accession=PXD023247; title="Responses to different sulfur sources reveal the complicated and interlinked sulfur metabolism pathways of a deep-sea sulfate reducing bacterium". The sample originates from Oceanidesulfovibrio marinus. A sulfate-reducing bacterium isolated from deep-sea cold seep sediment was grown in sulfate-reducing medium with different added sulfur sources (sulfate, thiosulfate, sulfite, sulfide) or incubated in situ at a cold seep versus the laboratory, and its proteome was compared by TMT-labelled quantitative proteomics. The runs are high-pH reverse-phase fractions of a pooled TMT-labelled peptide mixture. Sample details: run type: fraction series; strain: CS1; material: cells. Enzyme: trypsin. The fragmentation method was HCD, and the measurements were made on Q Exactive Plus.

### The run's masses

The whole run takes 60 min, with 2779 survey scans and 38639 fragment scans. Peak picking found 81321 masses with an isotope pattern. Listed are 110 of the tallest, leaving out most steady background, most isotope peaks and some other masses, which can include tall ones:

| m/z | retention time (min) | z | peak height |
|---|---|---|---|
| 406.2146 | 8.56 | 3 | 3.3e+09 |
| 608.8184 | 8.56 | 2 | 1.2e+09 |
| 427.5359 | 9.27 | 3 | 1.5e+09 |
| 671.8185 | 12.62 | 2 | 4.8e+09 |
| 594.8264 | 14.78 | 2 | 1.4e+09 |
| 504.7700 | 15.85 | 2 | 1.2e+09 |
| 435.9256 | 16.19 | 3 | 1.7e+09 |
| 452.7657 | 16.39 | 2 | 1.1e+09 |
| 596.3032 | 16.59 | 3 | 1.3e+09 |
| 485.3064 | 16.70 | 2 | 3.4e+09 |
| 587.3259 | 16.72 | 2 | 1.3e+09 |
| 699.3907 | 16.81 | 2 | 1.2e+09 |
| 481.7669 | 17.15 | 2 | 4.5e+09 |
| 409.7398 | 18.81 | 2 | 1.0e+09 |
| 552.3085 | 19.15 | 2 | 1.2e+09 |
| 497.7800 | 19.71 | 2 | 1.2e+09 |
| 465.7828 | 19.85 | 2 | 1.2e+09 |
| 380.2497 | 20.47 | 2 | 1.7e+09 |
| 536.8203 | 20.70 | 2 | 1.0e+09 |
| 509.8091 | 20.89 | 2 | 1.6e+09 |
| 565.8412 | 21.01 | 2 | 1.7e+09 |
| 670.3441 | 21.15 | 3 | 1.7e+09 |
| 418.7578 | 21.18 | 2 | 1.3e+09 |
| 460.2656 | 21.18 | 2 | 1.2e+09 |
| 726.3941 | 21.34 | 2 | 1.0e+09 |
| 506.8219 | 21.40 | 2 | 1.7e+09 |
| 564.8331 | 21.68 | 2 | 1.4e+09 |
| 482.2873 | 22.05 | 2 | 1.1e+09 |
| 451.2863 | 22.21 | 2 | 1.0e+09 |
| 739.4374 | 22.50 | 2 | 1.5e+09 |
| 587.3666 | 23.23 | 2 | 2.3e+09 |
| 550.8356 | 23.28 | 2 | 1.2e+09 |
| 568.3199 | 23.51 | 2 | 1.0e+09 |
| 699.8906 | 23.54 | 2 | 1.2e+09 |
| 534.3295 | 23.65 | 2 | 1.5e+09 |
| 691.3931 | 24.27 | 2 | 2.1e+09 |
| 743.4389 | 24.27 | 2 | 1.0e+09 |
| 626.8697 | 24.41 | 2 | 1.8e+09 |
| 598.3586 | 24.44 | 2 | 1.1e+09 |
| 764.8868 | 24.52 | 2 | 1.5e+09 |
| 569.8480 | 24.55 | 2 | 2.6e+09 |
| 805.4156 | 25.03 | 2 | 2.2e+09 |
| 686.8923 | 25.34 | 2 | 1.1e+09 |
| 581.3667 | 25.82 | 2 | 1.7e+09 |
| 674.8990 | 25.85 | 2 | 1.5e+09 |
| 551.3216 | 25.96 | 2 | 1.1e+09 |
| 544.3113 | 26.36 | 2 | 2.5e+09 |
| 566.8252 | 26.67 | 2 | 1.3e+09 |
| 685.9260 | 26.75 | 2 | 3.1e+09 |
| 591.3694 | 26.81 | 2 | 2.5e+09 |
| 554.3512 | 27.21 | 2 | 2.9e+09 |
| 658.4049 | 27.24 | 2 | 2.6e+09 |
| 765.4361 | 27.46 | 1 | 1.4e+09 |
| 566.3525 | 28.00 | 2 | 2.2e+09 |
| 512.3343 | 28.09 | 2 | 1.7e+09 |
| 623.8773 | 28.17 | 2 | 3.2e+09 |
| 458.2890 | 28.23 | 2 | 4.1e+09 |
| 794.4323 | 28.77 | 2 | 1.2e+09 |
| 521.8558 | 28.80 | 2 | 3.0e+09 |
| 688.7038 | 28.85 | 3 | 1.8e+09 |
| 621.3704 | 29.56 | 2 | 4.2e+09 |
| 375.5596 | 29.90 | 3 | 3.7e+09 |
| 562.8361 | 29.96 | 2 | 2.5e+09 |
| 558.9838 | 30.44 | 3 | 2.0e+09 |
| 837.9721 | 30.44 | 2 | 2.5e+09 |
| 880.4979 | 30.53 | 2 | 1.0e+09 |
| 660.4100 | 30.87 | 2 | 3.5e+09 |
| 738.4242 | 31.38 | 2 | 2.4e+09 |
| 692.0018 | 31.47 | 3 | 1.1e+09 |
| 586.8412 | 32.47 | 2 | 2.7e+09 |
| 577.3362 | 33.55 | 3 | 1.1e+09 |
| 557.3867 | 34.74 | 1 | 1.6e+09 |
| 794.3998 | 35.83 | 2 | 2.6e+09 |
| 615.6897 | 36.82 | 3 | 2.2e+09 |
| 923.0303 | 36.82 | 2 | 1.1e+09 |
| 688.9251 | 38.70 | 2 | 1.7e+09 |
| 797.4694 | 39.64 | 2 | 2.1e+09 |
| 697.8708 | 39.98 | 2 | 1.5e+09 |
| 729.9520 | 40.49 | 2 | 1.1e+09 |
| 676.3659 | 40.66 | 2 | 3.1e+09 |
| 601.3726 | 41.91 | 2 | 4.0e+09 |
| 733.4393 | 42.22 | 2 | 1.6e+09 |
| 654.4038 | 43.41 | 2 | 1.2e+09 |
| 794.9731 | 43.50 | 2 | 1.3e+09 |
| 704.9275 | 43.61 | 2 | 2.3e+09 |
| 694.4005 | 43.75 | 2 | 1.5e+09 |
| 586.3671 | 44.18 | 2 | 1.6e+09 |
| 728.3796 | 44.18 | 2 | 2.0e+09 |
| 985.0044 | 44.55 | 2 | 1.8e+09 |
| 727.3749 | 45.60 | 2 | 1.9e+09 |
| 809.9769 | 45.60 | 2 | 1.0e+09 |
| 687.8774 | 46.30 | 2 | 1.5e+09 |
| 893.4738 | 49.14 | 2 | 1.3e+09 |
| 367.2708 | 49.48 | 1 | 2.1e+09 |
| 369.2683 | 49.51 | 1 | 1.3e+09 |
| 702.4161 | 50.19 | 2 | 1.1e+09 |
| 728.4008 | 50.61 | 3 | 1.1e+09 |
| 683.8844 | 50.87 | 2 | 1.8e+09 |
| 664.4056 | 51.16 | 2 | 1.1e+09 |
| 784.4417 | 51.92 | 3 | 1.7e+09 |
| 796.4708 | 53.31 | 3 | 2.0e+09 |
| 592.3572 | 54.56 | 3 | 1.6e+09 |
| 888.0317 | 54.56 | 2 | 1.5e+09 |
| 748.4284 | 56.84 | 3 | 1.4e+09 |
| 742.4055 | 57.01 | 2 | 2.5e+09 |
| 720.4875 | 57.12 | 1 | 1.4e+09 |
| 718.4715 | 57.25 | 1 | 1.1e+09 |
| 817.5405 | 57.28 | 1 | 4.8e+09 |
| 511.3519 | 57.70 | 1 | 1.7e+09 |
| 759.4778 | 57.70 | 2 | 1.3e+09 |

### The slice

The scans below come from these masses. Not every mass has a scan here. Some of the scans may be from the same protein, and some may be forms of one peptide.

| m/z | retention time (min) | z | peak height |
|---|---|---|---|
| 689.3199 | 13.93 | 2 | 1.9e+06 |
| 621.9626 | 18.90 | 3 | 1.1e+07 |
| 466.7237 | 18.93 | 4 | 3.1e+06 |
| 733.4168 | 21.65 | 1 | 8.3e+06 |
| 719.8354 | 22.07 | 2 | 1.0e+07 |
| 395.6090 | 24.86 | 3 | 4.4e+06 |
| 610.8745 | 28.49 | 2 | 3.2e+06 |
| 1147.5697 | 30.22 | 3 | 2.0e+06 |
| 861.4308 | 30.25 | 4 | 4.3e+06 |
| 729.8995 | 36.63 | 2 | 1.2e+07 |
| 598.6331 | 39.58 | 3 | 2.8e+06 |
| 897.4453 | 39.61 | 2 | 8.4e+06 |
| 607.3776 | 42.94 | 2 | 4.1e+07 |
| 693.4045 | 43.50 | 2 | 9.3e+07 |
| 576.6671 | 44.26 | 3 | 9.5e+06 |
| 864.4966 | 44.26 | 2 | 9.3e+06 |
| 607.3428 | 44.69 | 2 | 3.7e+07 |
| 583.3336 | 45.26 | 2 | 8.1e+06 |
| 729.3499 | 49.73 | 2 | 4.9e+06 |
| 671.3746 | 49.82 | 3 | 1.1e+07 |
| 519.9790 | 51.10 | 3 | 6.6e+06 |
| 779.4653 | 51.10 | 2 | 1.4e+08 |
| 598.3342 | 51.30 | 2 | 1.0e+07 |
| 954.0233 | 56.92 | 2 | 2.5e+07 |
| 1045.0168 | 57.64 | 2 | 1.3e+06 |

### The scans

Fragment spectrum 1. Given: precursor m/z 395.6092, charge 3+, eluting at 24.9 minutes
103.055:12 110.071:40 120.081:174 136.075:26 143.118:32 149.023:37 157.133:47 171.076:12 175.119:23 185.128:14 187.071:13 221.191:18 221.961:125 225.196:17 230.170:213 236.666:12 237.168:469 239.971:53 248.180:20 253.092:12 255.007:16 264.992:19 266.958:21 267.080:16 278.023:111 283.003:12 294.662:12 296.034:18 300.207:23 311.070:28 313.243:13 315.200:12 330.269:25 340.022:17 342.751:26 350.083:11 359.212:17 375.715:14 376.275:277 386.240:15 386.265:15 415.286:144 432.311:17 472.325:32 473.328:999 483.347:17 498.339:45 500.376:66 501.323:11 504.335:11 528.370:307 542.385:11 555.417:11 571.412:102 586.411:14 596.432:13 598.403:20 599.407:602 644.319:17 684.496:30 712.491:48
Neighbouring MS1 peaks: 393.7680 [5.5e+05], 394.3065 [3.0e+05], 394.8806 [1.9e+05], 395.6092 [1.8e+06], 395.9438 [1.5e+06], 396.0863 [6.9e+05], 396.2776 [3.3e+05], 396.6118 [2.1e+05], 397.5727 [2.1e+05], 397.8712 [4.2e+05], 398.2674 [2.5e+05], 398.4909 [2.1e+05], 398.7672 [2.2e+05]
Ion assignments: [(376.28, "y1 +K[+229.1629]"), (473.33, "y2 +P"), (237.17, "y2²⁺"), (586.41, "y3 +I"), (415.29, "b2 +K[+229.1629]G"), (528.37, "b3 +I"), (599.41, "b4 +A"), (300.21, "b4²⁺"), (712.49, "b5 +I"), (330.27, "a1"), (500.38, "a3"), (571.41, "a4"), (684.50, "a5"), (157.13, "internal IA-CO"), (185.13, "internal IA"), (230.17, "whole tag")]
Putative peptide: K[+229.1629]GIAIPK[+229.1629] (0.65)

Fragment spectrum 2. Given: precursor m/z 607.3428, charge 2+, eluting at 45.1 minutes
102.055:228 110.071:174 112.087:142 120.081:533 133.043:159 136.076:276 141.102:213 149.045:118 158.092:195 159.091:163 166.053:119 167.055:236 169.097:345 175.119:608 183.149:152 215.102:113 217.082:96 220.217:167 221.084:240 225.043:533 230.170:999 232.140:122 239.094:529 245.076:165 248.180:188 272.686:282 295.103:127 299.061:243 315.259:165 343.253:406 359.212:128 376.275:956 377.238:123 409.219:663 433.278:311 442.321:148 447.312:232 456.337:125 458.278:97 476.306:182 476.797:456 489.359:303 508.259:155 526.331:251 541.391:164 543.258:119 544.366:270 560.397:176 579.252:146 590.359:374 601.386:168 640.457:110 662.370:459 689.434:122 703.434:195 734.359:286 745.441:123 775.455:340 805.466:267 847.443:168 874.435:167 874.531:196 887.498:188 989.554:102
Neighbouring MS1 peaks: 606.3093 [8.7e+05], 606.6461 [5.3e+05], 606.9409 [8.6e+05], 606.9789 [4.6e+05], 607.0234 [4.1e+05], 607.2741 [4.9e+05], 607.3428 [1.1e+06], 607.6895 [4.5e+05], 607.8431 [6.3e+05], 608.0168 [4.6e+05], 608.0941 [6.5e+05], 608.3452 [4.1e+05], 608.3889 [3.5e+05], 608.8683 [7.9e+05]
Ion assignments: [(175.12, "y1 +R"), (409.22, "y3 +SF"), (343.25, "b1 +[+229.1629]-I"), (456.34, "b2 +L"), (805.47, "b5 +FSN[+0.9840]"), (158.09, "y1-NH3"), (315.26, "a1"), (112.09, "immonium R-NH3"), (120.08, "immonium F"), (230.17, "whole tag")]
Putative peptide: [+229.1629]-ILFSN[+0.9840]SFR (0.95)

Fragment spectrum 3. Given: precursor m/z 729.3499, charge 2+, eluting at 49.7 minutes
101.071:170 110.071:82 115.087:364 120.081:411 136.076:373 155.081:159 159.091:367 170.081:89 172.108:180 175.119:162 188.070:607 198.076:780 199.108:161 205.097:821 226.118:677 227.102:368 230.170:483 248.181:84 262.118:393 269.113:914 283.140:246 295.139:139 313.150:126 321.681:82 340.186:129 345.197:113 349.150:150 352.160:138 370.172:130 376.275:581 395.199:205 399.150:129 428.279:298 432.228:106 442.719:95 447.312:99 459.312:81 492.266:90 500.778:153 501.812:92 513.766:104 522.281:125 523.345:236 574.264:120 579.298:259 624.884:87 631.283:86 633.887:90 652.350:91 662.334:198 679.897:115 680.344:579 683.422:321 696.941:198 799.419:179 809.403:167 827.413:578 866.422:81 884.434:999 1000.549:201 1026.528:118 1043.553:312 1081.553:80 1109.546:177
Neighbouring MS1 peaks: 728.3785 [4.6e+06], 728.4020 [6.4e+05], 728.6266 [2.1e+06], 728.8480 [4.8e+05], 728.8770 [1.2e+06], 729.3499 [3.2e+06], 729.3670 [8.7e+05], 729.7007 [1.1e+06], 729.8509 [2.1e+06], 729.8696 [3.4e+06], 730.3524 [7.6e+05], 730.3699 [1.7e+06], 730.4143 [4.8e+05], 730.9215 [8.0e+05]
Ion assignments: [(205.10, "y1 +W"), (262.12, "y2 +G"), (349.15, "y3 +S"), (574.26, "y5 +PQ"), (631.28, "y6 +G"), (345.20, "b1 +[+229.1629]-D"), (432.23, "b2 +S"), (579.30, "b3 +F"), (680.34, "b4 +T"), (827.41, "b5 +F"), (884.43, "b6 +G"), (1109.55, "b8 +PQ"), (662.33, "b4-H2O"), (809.40, "b5-H2O"), (866.42, "b6-H2O"), (652.35, "a4"), (799.42, "a5"), (1081.55, "a8"), (283.14, "internal GPQ"), (295.14, "internal PQS-H2O"), (313.15, "internal PQS"), (370.17, "internal GPQS"), (101.07, "immonium Q"), (120.08, "immonium F"), (159.09, "immonium W"), (230.17, "whole tag")]
Putative peptide: [+229.1629]-DSFTFGPQSGW (0.99)

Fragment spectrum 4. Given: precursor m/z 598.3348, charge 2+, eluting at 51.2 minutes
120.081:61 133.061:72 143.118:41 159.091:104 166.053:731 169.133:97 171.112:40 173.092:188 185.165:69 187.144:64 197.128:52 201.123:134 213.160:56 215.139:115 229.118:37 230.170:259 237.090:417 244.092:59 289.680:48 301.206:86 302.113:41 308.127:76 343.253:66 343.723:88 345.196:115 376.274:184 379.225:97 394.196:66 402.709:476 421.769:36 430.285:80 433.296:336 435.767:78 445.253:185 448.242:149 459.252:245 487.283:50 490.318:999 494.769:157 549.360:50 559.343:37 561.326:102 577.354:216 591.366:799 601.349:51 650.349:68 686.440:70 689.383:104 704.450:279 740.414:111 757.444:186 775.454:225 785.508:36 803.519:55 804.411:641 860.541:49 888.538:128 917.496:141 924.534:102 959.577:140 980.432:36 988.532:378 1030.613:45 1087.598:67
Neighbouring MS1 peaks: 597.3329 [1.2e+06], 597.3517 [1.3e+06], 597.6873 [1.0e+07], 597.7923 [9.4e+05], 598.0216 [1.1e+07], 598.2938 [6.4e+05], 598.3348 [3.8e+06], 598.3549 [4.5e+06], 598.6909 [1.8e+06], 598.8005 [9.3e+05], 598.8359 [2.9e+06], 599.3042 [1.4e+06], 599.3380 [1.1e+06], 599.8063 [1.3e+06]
Ion assignments: [(166.05, "y1 +M[+15.9949]"), (237.09, "y2 +A"), (308.13, "y3 +A"), (343.25, "b1 +[+229.1629]-L"), (430.29, "b2 +S"), (577.35, "b3 +F"), (775.45, "b5 +PT"), (888.54, "b6 +L"), (959.58, "b7 +A"), (1030.61, "b8 +A"), (173.09, "y2-CH4SO"), (559.34, "b3-H2O"), (757.44, "b5-H2O"), (549.36, "a3"), (860.54, "a6"), (120.08, "immonium F"), (230.17, "whole tag")]
Putative peptide: [+229.1629]-LSFPTLAAM[+15.9949] (0.99)

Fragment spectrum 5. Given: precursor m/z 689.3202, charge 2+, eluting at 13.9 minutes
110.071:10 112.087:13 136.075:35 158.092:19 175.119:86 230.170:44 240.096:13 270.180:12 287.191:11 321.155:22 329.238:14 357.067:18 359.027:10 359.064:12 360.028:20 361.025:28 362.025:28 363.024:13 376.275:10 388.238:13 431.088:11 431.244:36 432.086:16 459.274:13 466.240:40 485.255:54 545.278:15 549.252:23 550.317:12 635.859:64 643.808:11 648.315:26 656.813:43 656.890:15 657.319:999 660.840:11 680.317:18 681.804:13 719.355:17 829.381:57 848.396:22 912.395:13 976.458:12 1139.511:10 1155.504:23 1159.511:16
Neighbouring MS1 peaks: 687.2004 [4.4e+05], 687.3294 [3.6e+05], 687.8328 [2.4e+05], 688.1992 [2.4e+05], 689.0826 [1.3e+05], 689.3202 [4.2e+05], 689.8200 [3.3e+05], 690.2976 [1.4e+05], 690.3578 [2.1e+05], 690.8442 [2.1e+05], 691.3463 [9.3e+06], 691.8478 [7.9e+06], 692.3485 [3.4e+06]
Ion assignments: [(175.12, "y1 +R"), (466.24, "y3 +QY"), (829.38, "y6 +YAE"), (287.19, "b1 +[+229.1629]-G"), (549.25, "b3 +M[+15.9949]D"), (912.40, "b6 +YAE"), (158.09, "y1-NH3"), (321.16, "y2-NH3"), (648.32, "y5-H2O"), (485.26, "b3-CH4SO"), (719.36, "b5-CH4SO"), (848.40, "b6-CH4SO"), (976.46, "b7-CH4SO"), (1139.51, "b8-CH4SO"), (657.32, "precursor-CH4SO²⁺"), (680.32, "precursor-H2O²⁺"), (112.09, "immonium R-NH3"), (136.08, "immonium Y"), (230.17, "whole tag")]
Putative peptide: [+229.1629]-GM[+15.9949]DYAEQYR (0.98)

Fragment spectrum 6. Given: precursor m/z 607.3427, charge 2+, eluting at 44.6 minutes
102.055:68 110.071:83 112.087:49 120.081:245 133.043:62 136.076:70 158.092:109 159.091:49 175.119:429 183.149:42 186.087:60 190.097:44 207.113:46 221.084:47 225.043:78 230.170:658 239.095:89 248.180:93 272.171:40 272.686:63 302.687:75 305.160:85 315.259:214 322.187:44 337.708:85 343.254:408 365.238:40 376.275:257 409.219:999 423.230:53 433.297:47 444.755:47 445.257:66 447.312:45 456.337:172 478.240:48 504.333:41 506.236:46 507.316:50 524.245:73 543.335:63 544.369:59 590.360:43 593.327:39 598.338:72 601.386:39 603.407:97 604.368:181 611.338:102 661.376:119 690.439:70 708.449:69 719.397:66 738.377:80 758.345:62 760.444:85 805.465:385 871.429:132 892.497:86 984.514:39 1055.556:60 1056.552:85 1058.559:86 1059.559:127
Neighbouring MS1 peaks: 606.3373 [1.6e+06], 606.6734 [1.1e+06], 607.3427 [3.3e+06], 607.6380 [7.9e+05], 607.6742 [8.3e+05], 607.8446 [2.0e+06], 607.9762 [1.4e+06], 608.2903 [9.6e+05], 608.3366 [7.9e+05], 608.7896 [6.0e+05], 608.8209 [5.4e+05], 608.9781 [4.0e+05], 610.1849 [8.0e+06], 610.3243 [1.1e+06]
Same precursor as scan 2. The peaks in common include that scan's b1, b2, b5, y1 and y3.
Ion assignments: [(175.12, "y1 +R"), (322.19, "y2 +F"), (409.22, "y3 +S"), (524.25, "y4 +N[+0.9840]"), (758.35, "y6 +FS"), (871.43, "y7 +L"), (343.25, "b1 +[+229.1629]-I"), (456.34, "b2 +L"), (603.41, "b3 +F"), (690.44, "b4 +S"), (805.47, "b5 +N[+0.9840]"), (892.50, "b6 +S"), (158.09, "y1-NH3"), (305.16, "y2-NH3"), (506.24, "y4-H2O"), (315.26, "a1"), (598.34, "precursor-H2O²⁺"), (112.09, "immonium R-NH3"), (120.08, "immonium F"), (230.17, "whole tag")]
Putative peptide: [+229.1629]-ILFSN[+0.9840]SFR (0.99)

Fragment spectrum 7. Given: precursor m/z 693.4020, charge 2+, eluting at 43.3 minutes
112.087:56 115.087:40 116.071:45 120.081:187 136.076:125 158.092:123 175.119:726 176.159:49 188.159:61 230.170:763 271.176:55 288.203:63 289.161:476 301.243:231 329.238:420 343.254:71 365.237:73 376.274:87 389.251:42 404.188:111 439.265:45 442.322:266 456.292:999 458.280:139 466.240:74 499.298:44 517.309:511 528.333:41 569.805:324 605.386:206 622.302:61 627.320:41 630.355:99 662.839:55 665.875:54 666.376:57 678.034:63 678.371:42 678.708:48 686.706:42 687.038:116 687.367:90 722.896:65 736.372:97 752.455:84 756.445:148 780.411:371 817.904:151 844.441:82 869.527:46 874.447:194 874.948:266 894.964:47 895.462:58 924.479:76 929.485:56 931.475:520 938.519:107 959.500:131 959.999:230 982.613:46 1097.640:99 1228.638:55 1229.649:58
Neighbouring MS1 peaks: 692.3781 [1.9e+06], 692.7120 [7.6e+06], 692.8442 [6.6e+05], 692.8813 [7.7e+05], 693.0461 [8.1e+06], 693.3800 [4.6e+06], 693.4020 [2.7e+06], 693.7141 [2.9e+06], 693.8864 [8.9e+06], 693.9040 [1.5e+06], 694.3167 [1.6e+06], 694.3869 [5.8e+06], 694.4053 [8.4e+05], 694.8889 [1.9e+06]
Ion assignments: [(175.12, "y1 +R"), (289.16, "y3 +GG"), (404.19, "y4 +D"), (630.36, "y6 +LL"), (528.33, "b3 +[+229.1629]-GIQ"), (756.45, "b5 +ID"), (869.53, "b6 +L"), (982.61, "b7 +L"), (1097.64, "b8 +D"), (158.09, "y1-NH3"), (112.09, "immonium R-NH3"), (230.17, "whole tag")]
Putative peptide: [+229.1629]-GIQIDLLDGGR (0.98)

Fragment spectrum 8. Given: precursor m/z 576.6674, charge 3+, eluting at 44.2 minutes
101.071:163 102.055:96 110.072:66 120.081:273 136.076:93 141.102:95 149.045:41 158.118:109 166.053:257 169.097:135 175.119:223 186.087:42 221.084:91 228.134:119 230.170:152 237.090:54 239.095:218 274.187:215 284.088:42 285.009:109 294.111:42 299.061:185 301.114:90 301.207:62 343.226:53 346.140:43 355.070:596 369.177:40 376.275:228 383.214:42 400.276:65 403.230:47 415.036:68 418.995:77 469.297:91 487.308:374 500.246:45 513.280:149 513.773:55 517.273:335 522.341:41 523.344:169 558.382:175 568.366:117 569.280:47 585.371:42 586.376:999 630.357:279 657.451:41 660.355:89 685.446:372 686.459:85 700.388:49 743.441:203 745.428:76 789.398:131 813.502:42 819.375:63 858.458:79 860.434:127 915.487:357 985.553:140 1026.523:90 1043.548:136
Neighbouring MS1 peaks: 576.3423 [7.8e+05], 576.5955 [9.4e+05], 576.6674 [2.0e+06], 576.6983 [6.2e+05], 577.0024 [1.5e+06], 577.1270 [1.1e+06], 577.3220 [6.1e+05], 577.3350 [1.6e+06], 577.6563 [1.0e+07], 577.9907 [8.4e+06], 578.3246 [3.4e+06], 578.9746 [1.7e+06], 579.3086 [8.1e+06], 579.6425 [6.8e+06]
Ion assignments: [(175.12, "y1 +R"), (274.19, "y2 +V"), (403.23, "y3 +E"), (517.27, "y4 +N"), (630.36, "y5 +I"), (743.44, "y6 +L"), (915.49, "y8 +GD"), (1043.55, "y9 +Q"), (400.28, "b2 +[+229.1629]-GL"), (487.31, "b3 +S"), (586.38, "b4 +V"), (685.45, "b5 +V"), (813.50, "b6 +Q"), (985.55, "b8 +GD"), (500.25, "y4-NH3"), (1026.52, "y9-NH3"), (469.30, "b3-H2O"), (568.37, "b4-H2O"), (558.38, "a4"), (657.45, "a5"), (186.09, "internal QG"), (228.13, "internal VQ"), (301.11, "internal QGD"), (101.07, "immonium Q"), (102.06, "immonium E"), (230.17, "whole tag")]
Putative peptide: [+229.1629]-GLSVVQGDLINEVR (0.99)

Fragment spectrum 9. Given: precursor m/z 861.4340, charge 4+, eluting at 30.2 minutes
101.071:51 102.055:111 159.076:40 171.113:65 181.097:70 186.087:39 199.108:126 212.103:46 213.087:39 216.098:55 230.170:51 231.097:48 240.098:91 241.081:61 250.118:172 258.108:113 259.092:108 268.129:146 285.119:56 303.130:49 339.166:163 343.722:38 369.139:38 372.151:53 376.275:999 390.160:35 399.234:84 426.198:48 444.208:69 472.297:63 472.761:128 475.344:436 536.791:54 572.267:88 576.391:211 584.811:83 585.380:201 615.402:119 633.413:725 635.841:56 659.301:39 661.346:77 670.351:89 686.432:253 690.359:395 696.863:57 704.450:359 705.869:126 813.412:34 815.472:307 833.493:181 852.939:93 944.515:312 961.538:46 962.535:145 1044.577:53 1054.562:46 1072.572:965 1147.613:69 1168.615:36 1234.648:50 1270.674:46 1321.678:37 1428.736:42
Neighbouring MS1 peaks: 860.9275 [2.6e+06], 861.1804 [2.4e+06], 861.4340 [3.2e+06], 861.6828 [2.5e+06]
Ion assignments: [(376.28, "y1 +K[+229.1629]"), (475.34, "y2 +V"), (576.39, "y3 +T"), (633.41, "y4 +G"), (704.45, "y5 +A"), (833.49, "y6 +E"), (962.54, "y7 +E"), (1147.61, "y9 +GQ"), (1234.65, "y10 +S"), (1321.68, "y11 +S"), (661.35, "y11²⁺"), (472.30, "b2 +[+229.1629]-EL"), (585.38, "b3 +L"), (686.43, "b4 +T"), (815.47, "b5 +E"), (944.52, "b6 +E"), (1072.57, "b7 +Q"), (1270.67, "b9 +PT"), (1428.74, "b11 +SA"), (615.40, "y4-H2O"), (343.72, "y5-H2O²⁺"), (472.76, "y7-H2O²⁺"), (536.79, "y8-H2O²⁺"), (1054.56, "b7-H2O"), (1044.58, "a7"), (159.08, "internal SA"), (171.11, "internal PT-CO"), (181.10, "internal PT-H2O"), (186.09, "internal GQ"), (199.11, "internal PT"), (213.09, "internal TE-H2O"), (216.10, "internal ASG"), (231.10, "internal TE"), (240.10, "internal EQ-H2O"), (241.08, "internal EE-H2O"), (258.11, "internal EQ"), (259.09, "internal EE"), (303.13, "internal SASG"), (444.21, "internal PTSAS"), (101.07, "immonium Q"), (102.06, "immonium E"), (230.17, "whole tag")]
Putative peptide: [+229.1629]-ELLTEEQPTSASGASSSGASSSGQEEAGTVK[+229.1629] selected as M+2 (0.99)

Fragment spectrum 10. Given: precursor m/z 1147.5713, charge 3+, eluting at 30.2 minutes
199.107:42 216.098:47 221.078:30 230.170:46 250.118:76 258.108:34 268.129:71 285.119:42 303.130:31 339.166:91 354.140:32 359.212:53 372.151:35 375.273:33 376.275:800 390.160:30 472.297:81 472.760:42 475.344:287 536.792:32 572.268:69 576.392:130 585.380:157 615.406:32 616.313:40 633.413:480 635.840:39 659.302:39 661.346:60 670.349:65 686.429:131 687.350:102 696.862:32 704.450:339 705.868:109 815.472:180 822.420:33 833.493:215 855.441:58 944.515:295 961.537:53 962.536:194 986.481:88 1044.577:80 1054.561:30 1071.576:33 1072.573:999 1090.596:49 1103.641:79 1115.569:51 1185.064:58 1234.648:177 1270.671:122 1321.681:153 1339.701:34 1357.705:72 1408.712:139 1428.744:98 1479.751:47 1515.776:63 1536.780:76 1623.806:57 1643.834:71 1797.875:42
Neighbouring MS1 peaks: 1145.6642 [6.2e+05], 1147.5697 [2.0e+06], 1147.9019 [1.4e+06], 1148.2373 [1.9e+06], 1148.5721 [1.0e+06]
Ion assignments: [(376.28, "y1 +K[+229.1629]"), (475.34, "y2 +V"), (576.39, "y3 +T"), (633.41, "y4 +G"), (704.45, "y5 +A"), (833.49, "y6 +E"), (962.54, "y7 +E"), (1090.60, "y8 +Q"), (1234.65, "y10 +SG"), (1321.68, "y11 +S"), (661.35, "y11²⁺"), (1408.71, "y12 +S"), (1479.75, "y13 +A"), (1536.78, "y14 +G"), (1623.81, "y15 +S"), (1797.88, "y17 +SS"), (1185.06, "y24²⁺"), (359.21, "b1 +[+229.1629]-E"), (472.30, "b2 +L"), (585.38, "b3 +L"), (686.43, "b4 +T"), (815.47, "b5 +E"), (944.52, "b6 +E"), (1072.57, "b7 +Q"), (1270.67, "b9 +PT"), (1357.71, "b10 +S"), (1428.74, "b11 +A"), (1515.78, "b12 +S"), (1643.83, "b14 +GA"), (615.41, "y4-H2O"), (536.79, "y8-H2O²⁺"), (1054.56, "b7-H2O"), (1339.70, "b10-H2O"), (1044.58, "a7"), (199.11, "internal PT"), (216.10, "internal ASG"), (258.11, "internal EQ"), (303.13, "internal SASG"), (230.17, "whole tag")]
Putative peptide: [+229.1629]-ELLTEEQPTSASGASSSGASSSGQEEAGTVK[+229.1629] (0.99)

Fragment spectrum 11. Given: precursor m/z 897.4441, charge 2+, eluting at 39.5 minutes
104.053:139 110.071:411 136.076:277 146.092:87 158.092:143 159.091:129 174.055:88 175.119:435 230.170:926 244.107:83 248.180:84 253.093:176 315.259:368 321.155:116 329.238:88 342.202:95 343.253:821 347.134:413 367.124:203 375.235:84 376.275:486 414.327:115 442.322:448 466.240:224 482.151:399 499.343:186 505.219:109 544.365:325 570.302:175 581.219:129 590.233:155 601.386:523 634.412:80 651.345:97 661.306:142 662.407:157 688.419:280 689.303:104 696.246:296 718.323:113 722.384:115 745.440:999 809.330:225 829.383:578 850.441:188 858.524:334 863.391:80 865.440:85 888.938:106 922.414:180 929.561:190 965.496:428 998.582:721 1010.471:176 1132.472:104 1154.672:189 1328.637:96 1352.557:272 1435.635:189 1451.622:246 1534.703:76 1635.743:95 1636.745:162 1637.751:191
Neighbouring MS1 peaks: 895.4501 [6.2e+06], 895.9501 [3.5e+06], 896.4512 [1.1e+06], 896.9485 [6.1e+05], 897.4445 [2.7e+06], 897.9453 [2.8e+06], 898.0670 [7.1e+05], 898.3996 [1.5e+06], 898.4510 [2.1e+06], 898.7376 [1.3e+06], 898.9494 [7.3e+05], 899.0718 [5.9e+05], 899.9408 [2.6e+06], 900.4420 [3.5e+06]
Against scan 5, the neutral mass is about 416.25 Da heavier. Shared peaks include that scan's y1, y3 and y6. Shifted by that mass: that scan's b3 to 965.50 (b7 here), b6 to 1328.64 (b10 here).
Ion assignments: [(175.12, "y1 +R"), (466.24, "y3 +QY"), (829.38, "y6 +YAE"), (1132.47, "y9 +GMD"), (1352.56, "y11 +GY"), (1451.62, "y12 +V"), (343.25, "b1 +[+229.1629]-L"), (442.32, "b2 +V"), (499.34, "b3 +G"), (662.41, "b4 +Y"), (965.50, "b7 +GMD"), (1328.64, "b10 +YAE"), (158.09, "y1-NH3"), (321.16, "y2-NH3"), (315.26, "a1"), (414.33, "a2"), (634.41, "a4"), (104.05, "immonium M"), (136.08, "immonium Y"), (230.17, "whole tag")]
Putative peptide: [+229.1629]-LVGYGMDYAEQYR (0.99)

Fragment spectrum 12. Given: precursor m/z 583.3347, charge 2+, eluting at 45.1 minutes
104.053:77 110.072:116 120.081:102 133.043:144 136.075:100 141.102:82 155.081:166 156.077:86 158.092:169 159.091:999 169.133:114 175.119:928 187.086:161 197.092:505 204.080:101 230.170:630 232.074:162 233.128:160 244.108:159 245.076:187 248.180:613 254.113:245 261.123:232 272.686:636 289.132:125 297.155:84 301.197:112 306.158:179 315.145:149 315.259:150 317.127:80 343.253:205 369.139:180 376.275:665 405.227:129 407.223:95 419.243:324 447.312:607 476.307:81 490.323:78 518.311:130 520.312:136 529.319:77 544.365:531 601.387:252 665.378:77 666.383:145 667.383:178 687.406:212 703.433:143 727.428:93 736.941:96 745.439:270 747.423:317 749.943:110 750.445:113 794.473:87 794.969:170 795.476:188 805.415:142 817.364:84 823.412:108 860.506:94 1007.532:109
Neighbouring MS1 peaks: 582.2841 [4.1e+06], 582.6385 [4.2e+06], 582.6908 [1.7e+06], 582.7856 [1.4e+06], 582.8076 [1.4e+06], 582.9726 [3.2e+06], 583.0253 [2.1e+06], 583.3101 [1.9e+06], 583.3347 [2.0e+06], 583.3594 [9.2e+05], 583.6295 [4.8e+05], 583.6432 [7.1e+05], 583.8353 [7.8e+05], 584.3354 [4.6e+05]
Ion assignments: [(175.12, "y1 +R"), (306.16, "y2 +M"), (419.24, "y3 +L"), (823.41, "y7"), (343.25, "b1 +[+229.1629]-I"), (490.32, "b2 +F"), (747.42, "b5 +AAD"), (860.51, "b6 +L"), (158.09, "y1-NH3"), (289.13, "y2-NH3"), (315.26, "a1"), (104.05, "immonium M"), (120.08, "immonium F"), (230.17, "whole tag")]
Putative peptide: [+229.1629]-IFAADLMR (0.98)

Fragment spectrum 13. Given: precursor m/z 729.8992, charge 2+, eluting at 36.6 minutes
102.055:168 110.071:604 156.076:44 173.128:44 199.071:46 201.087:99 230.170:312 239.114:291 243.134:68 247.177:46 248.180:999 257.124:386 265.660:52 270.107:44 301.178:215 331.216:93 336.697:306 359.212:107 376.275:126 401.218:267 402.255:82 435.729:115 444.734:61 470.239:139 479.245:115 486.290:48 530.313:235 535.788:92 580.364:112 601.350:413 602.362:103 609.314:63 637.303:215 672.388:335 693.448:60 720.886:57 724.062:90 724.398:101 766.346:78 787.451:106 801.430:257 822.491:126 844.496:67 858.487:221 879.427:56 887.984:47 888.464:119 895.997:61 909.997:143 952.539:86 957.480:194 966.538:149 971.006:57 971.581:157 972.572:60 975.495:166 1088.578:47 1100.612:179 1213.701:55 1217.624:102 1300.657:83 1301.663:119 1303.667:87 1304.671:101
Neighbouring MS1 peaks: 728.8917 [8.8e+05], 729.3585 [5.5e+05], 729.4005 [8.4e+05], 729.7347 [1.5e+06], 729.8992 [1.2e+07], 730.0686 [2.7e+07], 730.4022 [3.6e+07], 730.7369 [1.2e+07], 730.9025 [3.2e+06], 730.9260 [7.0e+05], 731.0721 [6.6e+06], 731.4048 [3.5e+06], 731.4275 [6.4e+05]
Ion assignments: [(376.28, "y1 +K[+229.1629]"), (580.36, "y3 +GF"), (693.45, "y4 +L"), (822.49, "y5 +E"), (359.21, "b1 +[+229.1629]-E"), (637.30, "b3 +YD"), (766.35, "b4 +E"), (879.43, "b5 +L"), (331.22, "a1"), (720.89, "precursor-H2O²⁺"), (102.06, "immonium E"), (230.17, "whole tag")]
Putative peptide: [+229.1629]-EYDELGFK[+229.1629] (0.90)

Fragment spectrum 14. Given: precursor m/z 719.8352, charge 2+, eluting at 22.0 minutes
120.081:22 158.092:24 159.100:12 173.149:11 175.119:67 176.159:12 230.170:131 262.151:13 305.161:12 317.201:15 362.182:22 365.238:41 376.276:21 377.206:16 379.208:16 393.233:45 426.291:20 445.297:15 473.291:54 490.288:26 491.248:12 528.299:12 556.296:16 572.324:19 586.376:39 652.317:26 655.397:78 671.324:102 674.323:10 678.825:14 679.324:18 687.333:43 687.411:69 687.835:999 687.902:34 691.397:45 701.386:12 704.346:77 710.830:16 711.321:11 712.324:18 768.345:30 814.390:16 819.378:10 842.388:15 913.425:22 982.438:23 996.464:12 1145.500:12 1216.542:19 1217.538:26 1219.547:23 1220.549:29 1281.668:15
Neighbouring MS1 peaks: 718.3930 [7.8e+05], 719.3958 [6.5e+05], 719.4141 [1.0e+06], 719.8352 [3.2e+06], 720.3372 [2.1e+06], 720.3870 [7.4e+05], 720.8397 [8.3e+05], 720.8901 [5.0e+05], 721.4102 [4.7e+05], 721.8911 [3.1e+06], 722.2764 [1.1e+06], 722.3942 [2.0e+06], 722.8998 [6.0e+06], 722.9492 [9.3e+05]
Ion assignments: [(175.12, "y1 +R"), (379.21, "y3 +GF"), (711.32, "y6 +NAM[+15.9949]"), (768.35, "y7 +G"), (393.23, "b1 +[+229.1629]-Y"), (556.30, "b2 +Y"), (671.32, "b3 +D"), (842.39, "b5 +GN"), (913.43, "b6 +A"), (158.09, "y1-NH3"), (305.16, "y2-NH3"), (362.18, "y3-NH3"), (704.35, "y7-CH4SO"), (819.38, "y8-CH4SO"), (982.44, "y9-CH4SO"), (996.46, "b7-CH4SO"), (365.24, "a1"), (528.30, "a2"), (814.39, "a5"), (687.84, "precursor-CH4SO²⁺"), (710.83, "precursor-H2O²⁺"), (120.08, "immonium F"), (230.17, "whole tag")]
Putative peptide: [+229.1629]-YYDGNAM[+15.9949]GFR (0.99)

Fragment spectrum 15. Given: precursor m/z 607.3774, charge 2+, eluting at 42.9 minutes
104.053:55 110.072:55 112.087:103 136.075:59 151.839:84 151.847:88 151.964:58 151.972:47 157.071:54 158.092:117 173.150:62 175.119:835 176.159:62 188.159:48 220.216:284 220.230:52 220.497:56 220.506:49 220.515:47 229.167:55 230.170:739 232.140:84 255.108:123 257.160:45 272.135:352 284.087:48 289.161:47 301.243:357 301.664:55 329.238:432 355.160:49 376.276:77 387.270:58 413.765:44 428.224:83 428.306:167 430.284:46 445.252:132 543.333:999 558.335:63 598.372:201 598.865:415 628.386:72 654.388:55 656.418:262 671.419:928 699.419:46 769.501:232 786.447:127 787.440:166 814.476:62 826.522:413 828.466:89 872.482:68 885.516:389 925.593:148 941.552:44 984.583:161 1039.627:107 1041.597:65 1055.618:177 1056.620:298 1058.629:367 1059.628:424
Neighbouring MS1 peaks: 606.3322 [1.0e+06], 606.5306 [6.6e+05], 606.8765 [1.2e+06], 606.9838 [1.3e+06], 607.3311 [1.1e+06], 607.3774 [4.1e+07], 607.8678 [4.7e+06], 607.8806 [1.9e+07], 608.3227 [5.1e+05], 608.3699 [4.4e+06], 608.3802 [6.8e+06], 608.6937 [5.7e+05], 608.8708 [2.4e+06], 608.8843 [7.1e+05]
Ion assignments: [(175.12, "y1 +R"), (289.16, "y2 +N"), (445.25, "y4 +GV"), (558.34, "y5 +L"), (671.42, "y6 +L"), (786.45, "y7 +D"), (885.52, "y8 +V"), (329.24, "b1 +[+229.1629]-V"), (428.31, "b2 +V"), (543.33, "b3 +D"), (656.42, "b4 +L"), (769.50, "b5 +L"), (826.52, "b6 +G"), (925.59, "b7 +V"), (1039.63, "b8 +N"), (158.09, "y1-NH3"), (272.14, "y2-NH3"), (428.22, "y4-NH3"), (654.39, "y6-NH3"), (301.24, "a1"), (598.37, "precursor-H2O²⁺"), (598.87, "precursor-NH3²⁺"), (112.09, "immonium R-NH3"), (230.17, "whole tag")]
Putative peptide: [+229.1629]-VVDLLGVNR (0.99)

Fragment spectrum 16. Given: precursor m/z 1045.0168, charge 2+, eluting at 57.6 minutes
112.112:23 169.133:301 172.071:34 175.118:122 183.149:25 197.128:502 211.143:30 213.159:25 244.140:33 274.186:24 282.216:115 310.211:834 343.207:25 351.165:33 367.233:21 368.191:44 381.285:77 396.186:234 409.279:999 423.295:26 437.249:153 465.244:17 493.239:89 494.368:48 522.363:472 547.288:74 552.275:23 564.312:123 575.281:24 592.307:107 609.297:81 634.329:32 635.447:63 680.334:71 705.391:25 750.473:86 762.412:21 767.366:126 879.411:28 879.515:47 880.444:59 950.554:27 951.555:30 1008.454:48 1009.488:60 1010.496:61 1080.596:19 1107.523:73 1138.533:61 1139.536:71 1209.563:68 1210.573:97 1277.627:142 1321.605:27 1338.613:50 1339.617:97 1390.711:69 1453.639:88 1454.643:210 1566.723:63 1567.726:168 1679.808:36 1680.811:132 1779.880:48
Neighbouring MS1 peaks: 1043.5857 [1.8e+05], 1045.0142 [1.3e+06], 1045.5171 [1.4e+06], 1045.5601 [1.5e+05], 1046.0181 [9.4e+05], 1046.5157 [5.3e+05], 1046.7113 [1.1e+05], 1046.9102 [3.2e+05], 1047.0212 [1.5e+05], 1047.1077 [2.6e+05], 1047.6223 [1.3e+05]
Ion assignments: none
Putative peptide: no peptide assigned

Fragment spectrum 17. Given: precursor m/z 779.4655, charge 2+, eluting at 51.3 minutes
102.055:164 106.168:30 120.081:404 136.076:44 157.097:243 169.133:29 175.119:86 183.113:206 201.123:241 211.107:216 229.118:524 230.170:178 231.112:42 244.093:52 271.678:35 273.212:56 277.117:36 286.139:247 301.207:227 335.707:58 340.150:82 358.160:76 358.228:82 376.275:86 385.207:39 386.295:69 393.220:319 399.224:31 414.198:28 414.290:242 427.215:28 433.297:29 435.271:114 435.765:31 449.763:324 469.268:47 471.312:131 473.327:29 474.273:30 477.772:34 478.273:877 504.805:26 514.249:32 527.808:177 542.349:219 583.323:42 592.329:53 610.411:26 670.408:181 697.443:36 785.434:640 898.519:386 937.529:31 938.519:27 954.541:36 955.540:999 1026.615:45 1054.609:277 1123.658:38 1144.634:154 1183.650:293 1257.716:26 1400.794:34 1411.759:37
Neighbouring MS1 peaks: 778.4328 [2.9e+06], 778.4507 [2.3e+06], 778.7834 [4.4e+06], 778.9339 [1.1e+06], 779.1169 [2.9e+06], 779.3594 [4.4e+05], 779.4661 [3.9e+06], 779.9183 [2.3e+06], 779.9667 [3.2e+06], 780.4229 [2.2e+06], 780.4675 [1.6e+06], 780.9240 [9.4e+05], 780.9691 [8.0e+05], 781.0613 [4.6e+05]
Ion assignments: [(175.12, "y1 +R"), (435.27, "y3 +FI"), (1144.63, "y10"), (1257.72, "y11 +L"), (301.21, "b1 +[+229.1629]-A"), (414.29, "b2 +L"), (610.41, "b4 +PV"), (697.44, "b5 +S"), (1123.66, "b9"), (273.21, "a1"), (386.30, "a2"), (120.08, "immonium F"), (230.17, "whole tag")]
Putative peptide: [+229.1629]-ALPVSPTIDFIR (0.99)

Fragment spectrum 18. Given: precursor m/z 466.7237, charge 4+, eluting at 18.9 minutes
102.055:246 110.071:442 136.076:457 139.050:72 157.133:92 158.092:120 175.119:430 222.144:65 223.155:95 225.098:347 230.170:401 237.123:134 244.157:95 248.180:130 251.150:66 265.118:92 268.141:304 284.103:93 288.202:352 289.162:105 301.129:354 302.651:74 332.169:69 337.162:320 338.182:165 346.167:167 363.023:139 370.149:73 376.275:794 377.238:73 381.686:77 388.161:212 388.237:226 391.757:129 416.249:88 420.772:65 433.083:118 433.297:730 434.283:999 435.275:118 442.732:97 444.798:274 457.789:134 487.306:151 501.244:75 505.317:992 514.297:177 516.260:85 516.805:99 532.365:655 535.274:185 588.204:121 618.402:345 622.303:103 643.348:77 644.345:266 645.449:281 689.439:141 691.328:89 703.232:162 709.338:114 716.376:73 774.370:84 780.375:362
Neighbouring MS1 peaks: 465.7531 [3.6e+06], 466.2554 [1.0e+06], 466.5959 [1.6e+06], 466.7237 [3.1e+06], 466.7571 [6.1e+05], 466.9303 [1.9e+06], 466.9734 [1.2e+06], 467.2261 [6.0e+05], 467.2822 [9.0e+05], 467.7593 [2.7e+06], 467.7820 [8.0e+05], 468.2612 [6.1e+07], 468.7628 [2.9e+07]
Ion assignments: [(376.28, "y1 +K[+229.1629]"), (433.30, "y2 +G"), (532.37, "y3 +V"), (645.45, "y4 +I"), (391.76, "y5²⁺ +H"), (435.28, "y6²⁺ +S"), (516.81, "y7²⁺ +Y"), (301.13, "b2 +YH"), (588.20, "b5 +DGD"), (703.23, "b6 +D"), (388.16, "a3"), (338.18, "internal SHI"), (501.24, "internal YSHI"), (102.06, "immonium E"), (110.07, "immonium H"), (136.08, "immonium Y"), (230.17, "whole tag")]
Putative peptide: YHDGDDEYSHIVGK[+229.1629] (0.99)

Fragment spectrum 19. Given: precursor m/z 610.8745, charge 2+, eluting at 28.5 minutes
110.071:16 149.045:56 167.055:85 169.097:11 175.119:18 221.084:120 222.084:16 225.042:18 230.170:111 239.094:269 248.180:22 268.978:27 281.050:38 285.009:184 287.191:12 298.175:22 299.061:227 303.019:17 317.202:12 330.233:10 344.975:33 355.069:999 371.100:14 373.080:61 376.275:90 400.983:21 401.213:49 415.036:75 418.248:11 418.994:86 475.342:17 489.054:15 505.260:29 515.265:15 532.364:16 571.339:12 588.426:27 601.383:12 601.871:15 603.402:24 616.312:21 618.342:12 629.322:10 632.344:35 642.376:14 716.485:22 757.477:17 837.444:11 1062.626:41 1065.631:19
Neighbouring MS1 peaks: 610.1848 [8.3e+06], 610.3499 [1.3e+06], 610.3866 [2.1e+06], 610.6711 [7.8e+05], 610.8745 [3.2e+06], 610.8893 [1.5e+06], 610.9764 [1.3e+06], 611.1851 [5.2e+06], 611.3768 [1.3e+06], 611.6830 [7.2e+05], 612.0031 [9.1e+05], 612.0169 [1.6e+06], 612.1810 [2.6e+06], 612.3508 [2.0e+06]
Ion assignments: [(376.28, "y1 +K[+229.1629]"), (475.34, "y2 +V"), (532.36, "y3 +G"), (603.40, "y4 +A"), (716.49, "y5 +L"), (287.19, "b1 +[+229.1629]-G"), (505.26, "b2 +W[+31.9898]"), (618.34, "b3 +L"), (601.87, "precursor-H2O²⁺"), (230.17, "whole tag")]
Putative peptide: [+229.1629]-GW[+31.9898]LAGVK[+229.1629] (0.40)

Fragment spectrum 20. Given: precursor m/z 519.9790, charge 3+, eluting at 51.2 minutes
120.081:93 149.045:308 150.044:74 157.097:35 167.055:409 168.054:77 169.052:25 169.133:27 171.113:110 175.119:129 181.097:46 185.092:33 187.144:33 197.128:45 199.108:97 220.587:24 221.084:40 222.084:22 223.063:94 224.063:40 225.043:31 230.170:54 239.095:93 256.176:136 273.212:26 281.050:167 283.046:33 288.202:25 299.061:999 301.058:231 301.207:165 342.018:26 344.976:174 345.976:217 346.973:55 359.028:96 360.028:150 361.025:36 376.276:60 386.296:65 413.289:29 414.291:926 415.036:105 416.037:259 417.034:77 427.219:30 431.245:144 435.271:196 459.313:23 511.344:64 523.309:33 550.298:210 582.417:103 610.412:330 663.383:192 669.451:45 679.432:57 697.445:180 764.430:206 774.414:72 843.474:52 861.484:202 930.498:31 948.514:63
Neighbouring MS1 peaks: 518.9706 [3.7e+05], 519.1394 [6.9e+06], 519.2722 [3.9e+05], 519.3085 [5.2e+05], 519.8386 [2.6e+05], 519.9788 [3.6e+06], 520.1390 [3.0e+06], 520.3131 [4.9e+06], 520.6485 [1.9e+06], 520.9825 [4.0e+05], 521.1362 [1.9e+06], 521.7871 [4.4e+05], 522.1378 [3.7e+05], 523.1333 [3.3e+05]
Same neutral mass as scan 17, in a different charge state and at about the same time. Shared peaks include that scan's b1, b2, b4, b5, y1 and y3.
Ion assignments: [(175.12, "y1 +R"), (288.20, "y2 +I"), (435.27, "y3 +F"), (550.30, "y4 +D"), (663.38, "y5 +I"), (764.43, "y6 +T"), (861.48, "y7 +P"), (431.25, "y7²⁺"), (948.51, "y8 +S"), (301.21, "b1 +[+229.1629]-A"), (414.29, "b2 +L"), (511.34, "b3 +P"), (610.41, "b4 +V"), (697.45, "b5 +S"), (843.47, "y7-H2O"), (930.50, "y8-H2O"), (679.43, "b5-H2O"), (273.21, "a1"), (386.30, "a2"), (582.42, "a4"), (669.45, "a5"), (157.10, "internal SP-CO"), (169.13, "internal PV-CO"), (171.11, "internal PT-CO"), (181.10, "internal PT-H2O"), (185.09, "internal SP"), (197.13, "internal PV"), (199.11, "internal PT"), (427.22, "internal PTID"), (120.08, "immonium F"), (230.17, "whole tag")]
Putative peptide: [+229.1629]-ALPVSPTIDFIR (0.99)

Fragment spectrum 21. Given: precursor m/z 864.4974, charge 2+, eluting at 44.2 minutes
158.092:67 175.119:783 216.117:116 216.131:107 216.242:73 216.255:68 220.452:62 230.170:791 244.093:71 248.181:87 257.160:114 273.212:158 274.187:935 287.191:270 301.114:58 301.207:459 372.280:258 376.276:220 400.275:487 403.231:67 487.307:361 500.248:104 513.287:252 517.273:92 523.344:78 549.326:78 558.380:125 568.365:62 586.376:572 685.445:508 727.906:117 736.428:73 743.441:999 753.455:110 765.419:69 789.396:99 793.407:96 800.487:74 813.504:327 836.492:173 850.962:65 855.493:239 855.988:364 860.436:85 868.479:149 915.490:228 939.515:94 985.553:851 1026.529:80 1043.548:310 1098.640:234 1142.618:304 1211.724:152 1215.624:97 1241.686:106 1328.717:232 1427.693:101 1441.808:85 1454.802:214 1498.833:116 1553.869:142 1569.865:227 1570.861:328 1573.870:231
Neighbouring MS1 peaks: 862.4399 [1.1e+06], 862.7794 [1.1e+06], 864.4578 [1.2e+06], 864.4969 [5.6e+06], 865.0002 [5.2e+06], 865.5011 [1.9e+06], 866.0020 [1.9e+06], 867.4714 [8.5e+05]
Same neutral mass as scan 8, in a different charge state and at about the same time. The peaks in common include scan 8's b8, y1, y2, y3, y4, y6, y8 and y9.
Ion assignments: [(175.12, "y1 +R"), (274.19, "y2 +V"), (403.23, "y3 +E"), (517.27, "y4 +N"), (743.44, "y6 +LI"), (915.49, "y8 +GD"), (1043.55, "y9 +Q"), (1142.62, "y10 +V"), (1241.69, "y11 +V"), (1328.72, "y12 +S"), (1441.81, "y13 +L"), (287.19, "b1 +[+229.1629]-G"), (400.28, "b2 +L"), (487.31, "b3 +S"), (586.38, "b4 +V"), (685.45, "b5 +V"), (813.50, "b6 +Q"), (985.55, "b8 +GD"), (1098.64, "b9 +L"), (1211.72, "b10 +I"), (1454.80, "b12 +NE"), (1553.87, "b13 +V"), (158.09, "y1-NH3"), (257.16, "y2-NH3"), (500.25, "y4-NH3"), (1026.53, "y9-NH3"), (568.37, "b4-H2O"), (372.28, "a2"), (558.38, "a4"), (855.49, "precursor-H2O²⁺"), (855.99, "precursor-NH3²⁺"), (244.09, "internal NE"), (301.11, "internal QGD"), (230.17, "whole tag")]
Putative peptide: [+229.1629]-GLSVVQGDLINEVR (0.99)

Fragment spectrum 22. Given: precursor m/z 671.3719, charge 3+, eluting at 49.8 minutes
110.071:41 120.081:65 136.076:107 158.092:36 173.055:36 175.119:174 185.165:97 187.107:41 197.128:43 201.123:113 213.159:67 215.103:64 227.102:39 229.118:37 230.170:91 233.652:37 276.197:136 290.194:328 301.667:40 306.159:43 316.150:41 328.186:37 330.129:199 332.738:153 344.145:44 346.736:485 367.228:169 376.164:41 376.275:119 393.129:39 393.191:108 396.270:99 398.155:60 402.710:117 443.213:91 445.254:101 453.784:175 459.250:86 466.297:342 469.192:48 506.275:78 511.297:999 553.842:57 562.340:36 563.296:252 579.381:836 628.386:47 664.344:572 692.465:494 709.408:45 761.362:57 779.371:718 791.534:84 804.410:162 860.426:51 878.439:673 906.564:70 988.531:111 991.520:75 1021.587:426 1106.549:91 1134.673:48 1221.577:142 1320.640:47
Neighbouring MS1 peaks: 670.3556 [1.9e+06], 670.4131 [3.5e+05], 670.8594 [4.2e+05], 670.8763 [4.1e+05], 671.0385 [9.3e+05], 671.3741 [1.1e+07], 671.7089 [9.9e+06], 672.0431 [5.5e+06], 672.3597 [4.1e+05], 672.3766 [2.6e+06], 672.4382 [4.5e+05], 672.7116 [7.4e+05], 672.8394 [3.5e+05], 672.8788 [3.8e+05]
Ion assignments: [(175.12, "y1 +R"), (306.16, "y2 +M"), (393.19, "y3 +S"), (506.28, "y4 +L"), (563.30, "y5 +G"), (664.34, "y6 +T"), (779.37, "y7 +D"), (878.44, "y8 +V"), (991.52, "y9 +I"), (1106.55, "y10 +D"), (1221.58, "y11 +D"), (1320.64, "y12 +V"), (367.23, "b1 +[+229.1629]-H"), (466.30, "b2 +V"), (233.65, "b2²⁺"), (579.38, "b3 +L"), (290.19, "b3²⁺"), (692.47, "b4 +I"), (346.74, "b4²⁺"), (791.53, "b5 +V"), (396.27, "b5²⁺"), (906.56, "b6 +D"), (453.78, "b6²⁺"), (1021.59, "b7 +D"), (511.30, "b7²⁺"), (1134.67, "b8 +I"), (158.09, "y1-NH3"), (376.16, "y3-NH3"), (761.36, "y7-H2O"), (860.43, "y8-H2O"), (185.17, "internal VL-CO"), (187.11, "internal VD-CO"), (201.12, "internal LS"), (213.16, "internal VL"), (215.10, "internal VD"), (229.12, "internal DI"), (316.15, "internal VDT"), (328.19, "internal IVD"), (330.13, "internal VDD"), (344.15, "internal DDI"), (443.21, "internal IVDD"), (110.07, "immonium H"), (230.17, "whole tag")]
Putative peptide: [+229.1629]-HVLIVDDIVDTGLSMR (0.99)

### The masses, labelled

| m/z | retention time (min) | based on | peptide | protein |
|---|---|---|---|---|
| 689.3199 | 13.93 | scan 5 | [+229.1629]-GM[+15.9949]DYAEQYR | hpt |
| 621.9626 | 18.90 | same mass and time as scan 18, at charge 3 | YHDGDDEYSHIVGK[+229.1629] | Deoxyguanosinetriphosphate triphosphohydrolase (A0ABX6NGE6) |
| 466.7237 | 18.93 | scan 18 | YHDGDDEYSHIVGK[+229.1629] | Deoxyguanosinetriphosphate triphosphohydrolase (A0ABX6NGE6) |
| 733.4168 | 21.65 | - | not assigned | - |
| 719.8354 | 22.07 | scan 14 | [+229.1629]-YYDGNAM[+15.9949]GFR | Deoxyguanosinetriphosphate triphosphohydrolase (A0ABX6NGE6) |
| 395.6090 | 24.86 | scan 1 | K[+229.1629]GIAIPK[+229.1629] (uncertain) | L-lactate permease (A0A6P1ZGV4), if the peptide is right |
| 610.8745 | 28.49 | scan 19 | [+229.1629]-GW[+31.9898]LAGVK[+229.1629] (only a guess) | L-lactate permease (A0A6P1ZGV4), if the peptide is right |
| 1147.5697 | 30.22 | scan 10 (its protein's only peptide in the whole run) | [+229.1629]-ELLTEEQPTSASGASSSGASSSGQEEAGTVK[+229.1629] | atpF (rests on one peptide) |
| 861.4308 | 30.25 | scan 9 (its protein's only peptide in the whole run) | [+229.1629]-ELLTEEQPTSASGASSSGASSSGQEEAGTVK[+229.1629] selected as M+2 | atpF (rests on one peptide) |
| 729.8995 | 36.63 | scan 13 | [+229.1629]-EYDELGFK[+229.1629] | Deoxyguanosinetriphosphate triphosphohydrolase (A0ABX6NGE6) |
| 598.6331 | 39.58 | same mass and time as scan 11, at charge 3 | [+229.1629]-LVGYGMDYAEQYR | hpt |
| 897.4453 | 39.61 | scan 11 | [+229.1629]-LVGYGMDYAEQYR | hpt |
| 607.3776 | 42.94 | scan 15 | [+229.1629]-VVDLLGVNR | Deoxyguanosinetriphosphate triphosphohydrolase (A0ABX6NGE6) |
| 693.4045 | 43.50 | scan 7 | [+229.1629]-GIQIDLLDGGR | Deoxyguanosinetriphosphate triphosphohydrolase (A0ABX6NGE6) |
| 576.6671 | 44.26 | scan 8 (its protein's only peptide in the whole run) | [+229.1629]-GLSVVQGDLINEVR | metW (rests on one peptide) |
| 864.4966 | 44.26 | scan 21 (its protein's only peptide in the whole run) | [+229.1629]-GLSVVQGDLINEVR | metW (rests on one peptide) |
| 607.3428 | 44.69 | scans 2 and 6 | [+229.1629]-ILFSN[+0.9840]SFR | Deoxyguanosinetriphosphate triphosphohydrolase (A0ABX6NGE6) |
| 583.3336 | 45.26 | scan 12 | [+229.1629]-IFAADLMR | hpt |
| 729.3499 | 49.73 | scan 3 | [+229.1629]-DSFTFGPQSGW | L-lactate permease (A0A6P1ZGV4) |
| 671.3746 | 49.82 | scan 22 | [+229.1629]-HVLIVDDIVDTGLSMR | hpt |
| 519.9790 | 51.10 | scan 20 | [+229.1629]-ALPVSPTIDFIR | hpt |
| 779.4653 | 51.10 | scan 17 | [+229.1629]-ALPVSPTIDFIR | hpt |
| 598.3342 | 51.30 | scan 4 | [+229.1629]-LSFPTLAAM[+15.9949] | Deoxyguanosinetriphosphate triphosphohydrolase (A0ABX6NGE6) |
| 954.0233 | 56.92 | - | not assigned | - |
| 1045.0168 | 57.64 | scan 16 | not assigned | - |

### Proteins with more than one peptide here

- Scans 2, 4, 6, 7, 13, 14, 15 and 18: 7 peptides of Deoxyguanosinetriphosphate triphosphohydrolase (E8L03_12505, A0ABX6NGE6). These scans cover residues 28-38, 48-55, 163-172, 188-196, 285-298, 401-408 and 412-420 of its 463 residues.
- Scans 5, 11, 12, 17, 20 and 22: 5 peptides of Hypoxanthine phosphoribosyltransferase (hpt, A0A6P1ZIJ2). These scans cover residues 46-65, 93-108 and 152-164 of its 176 residues.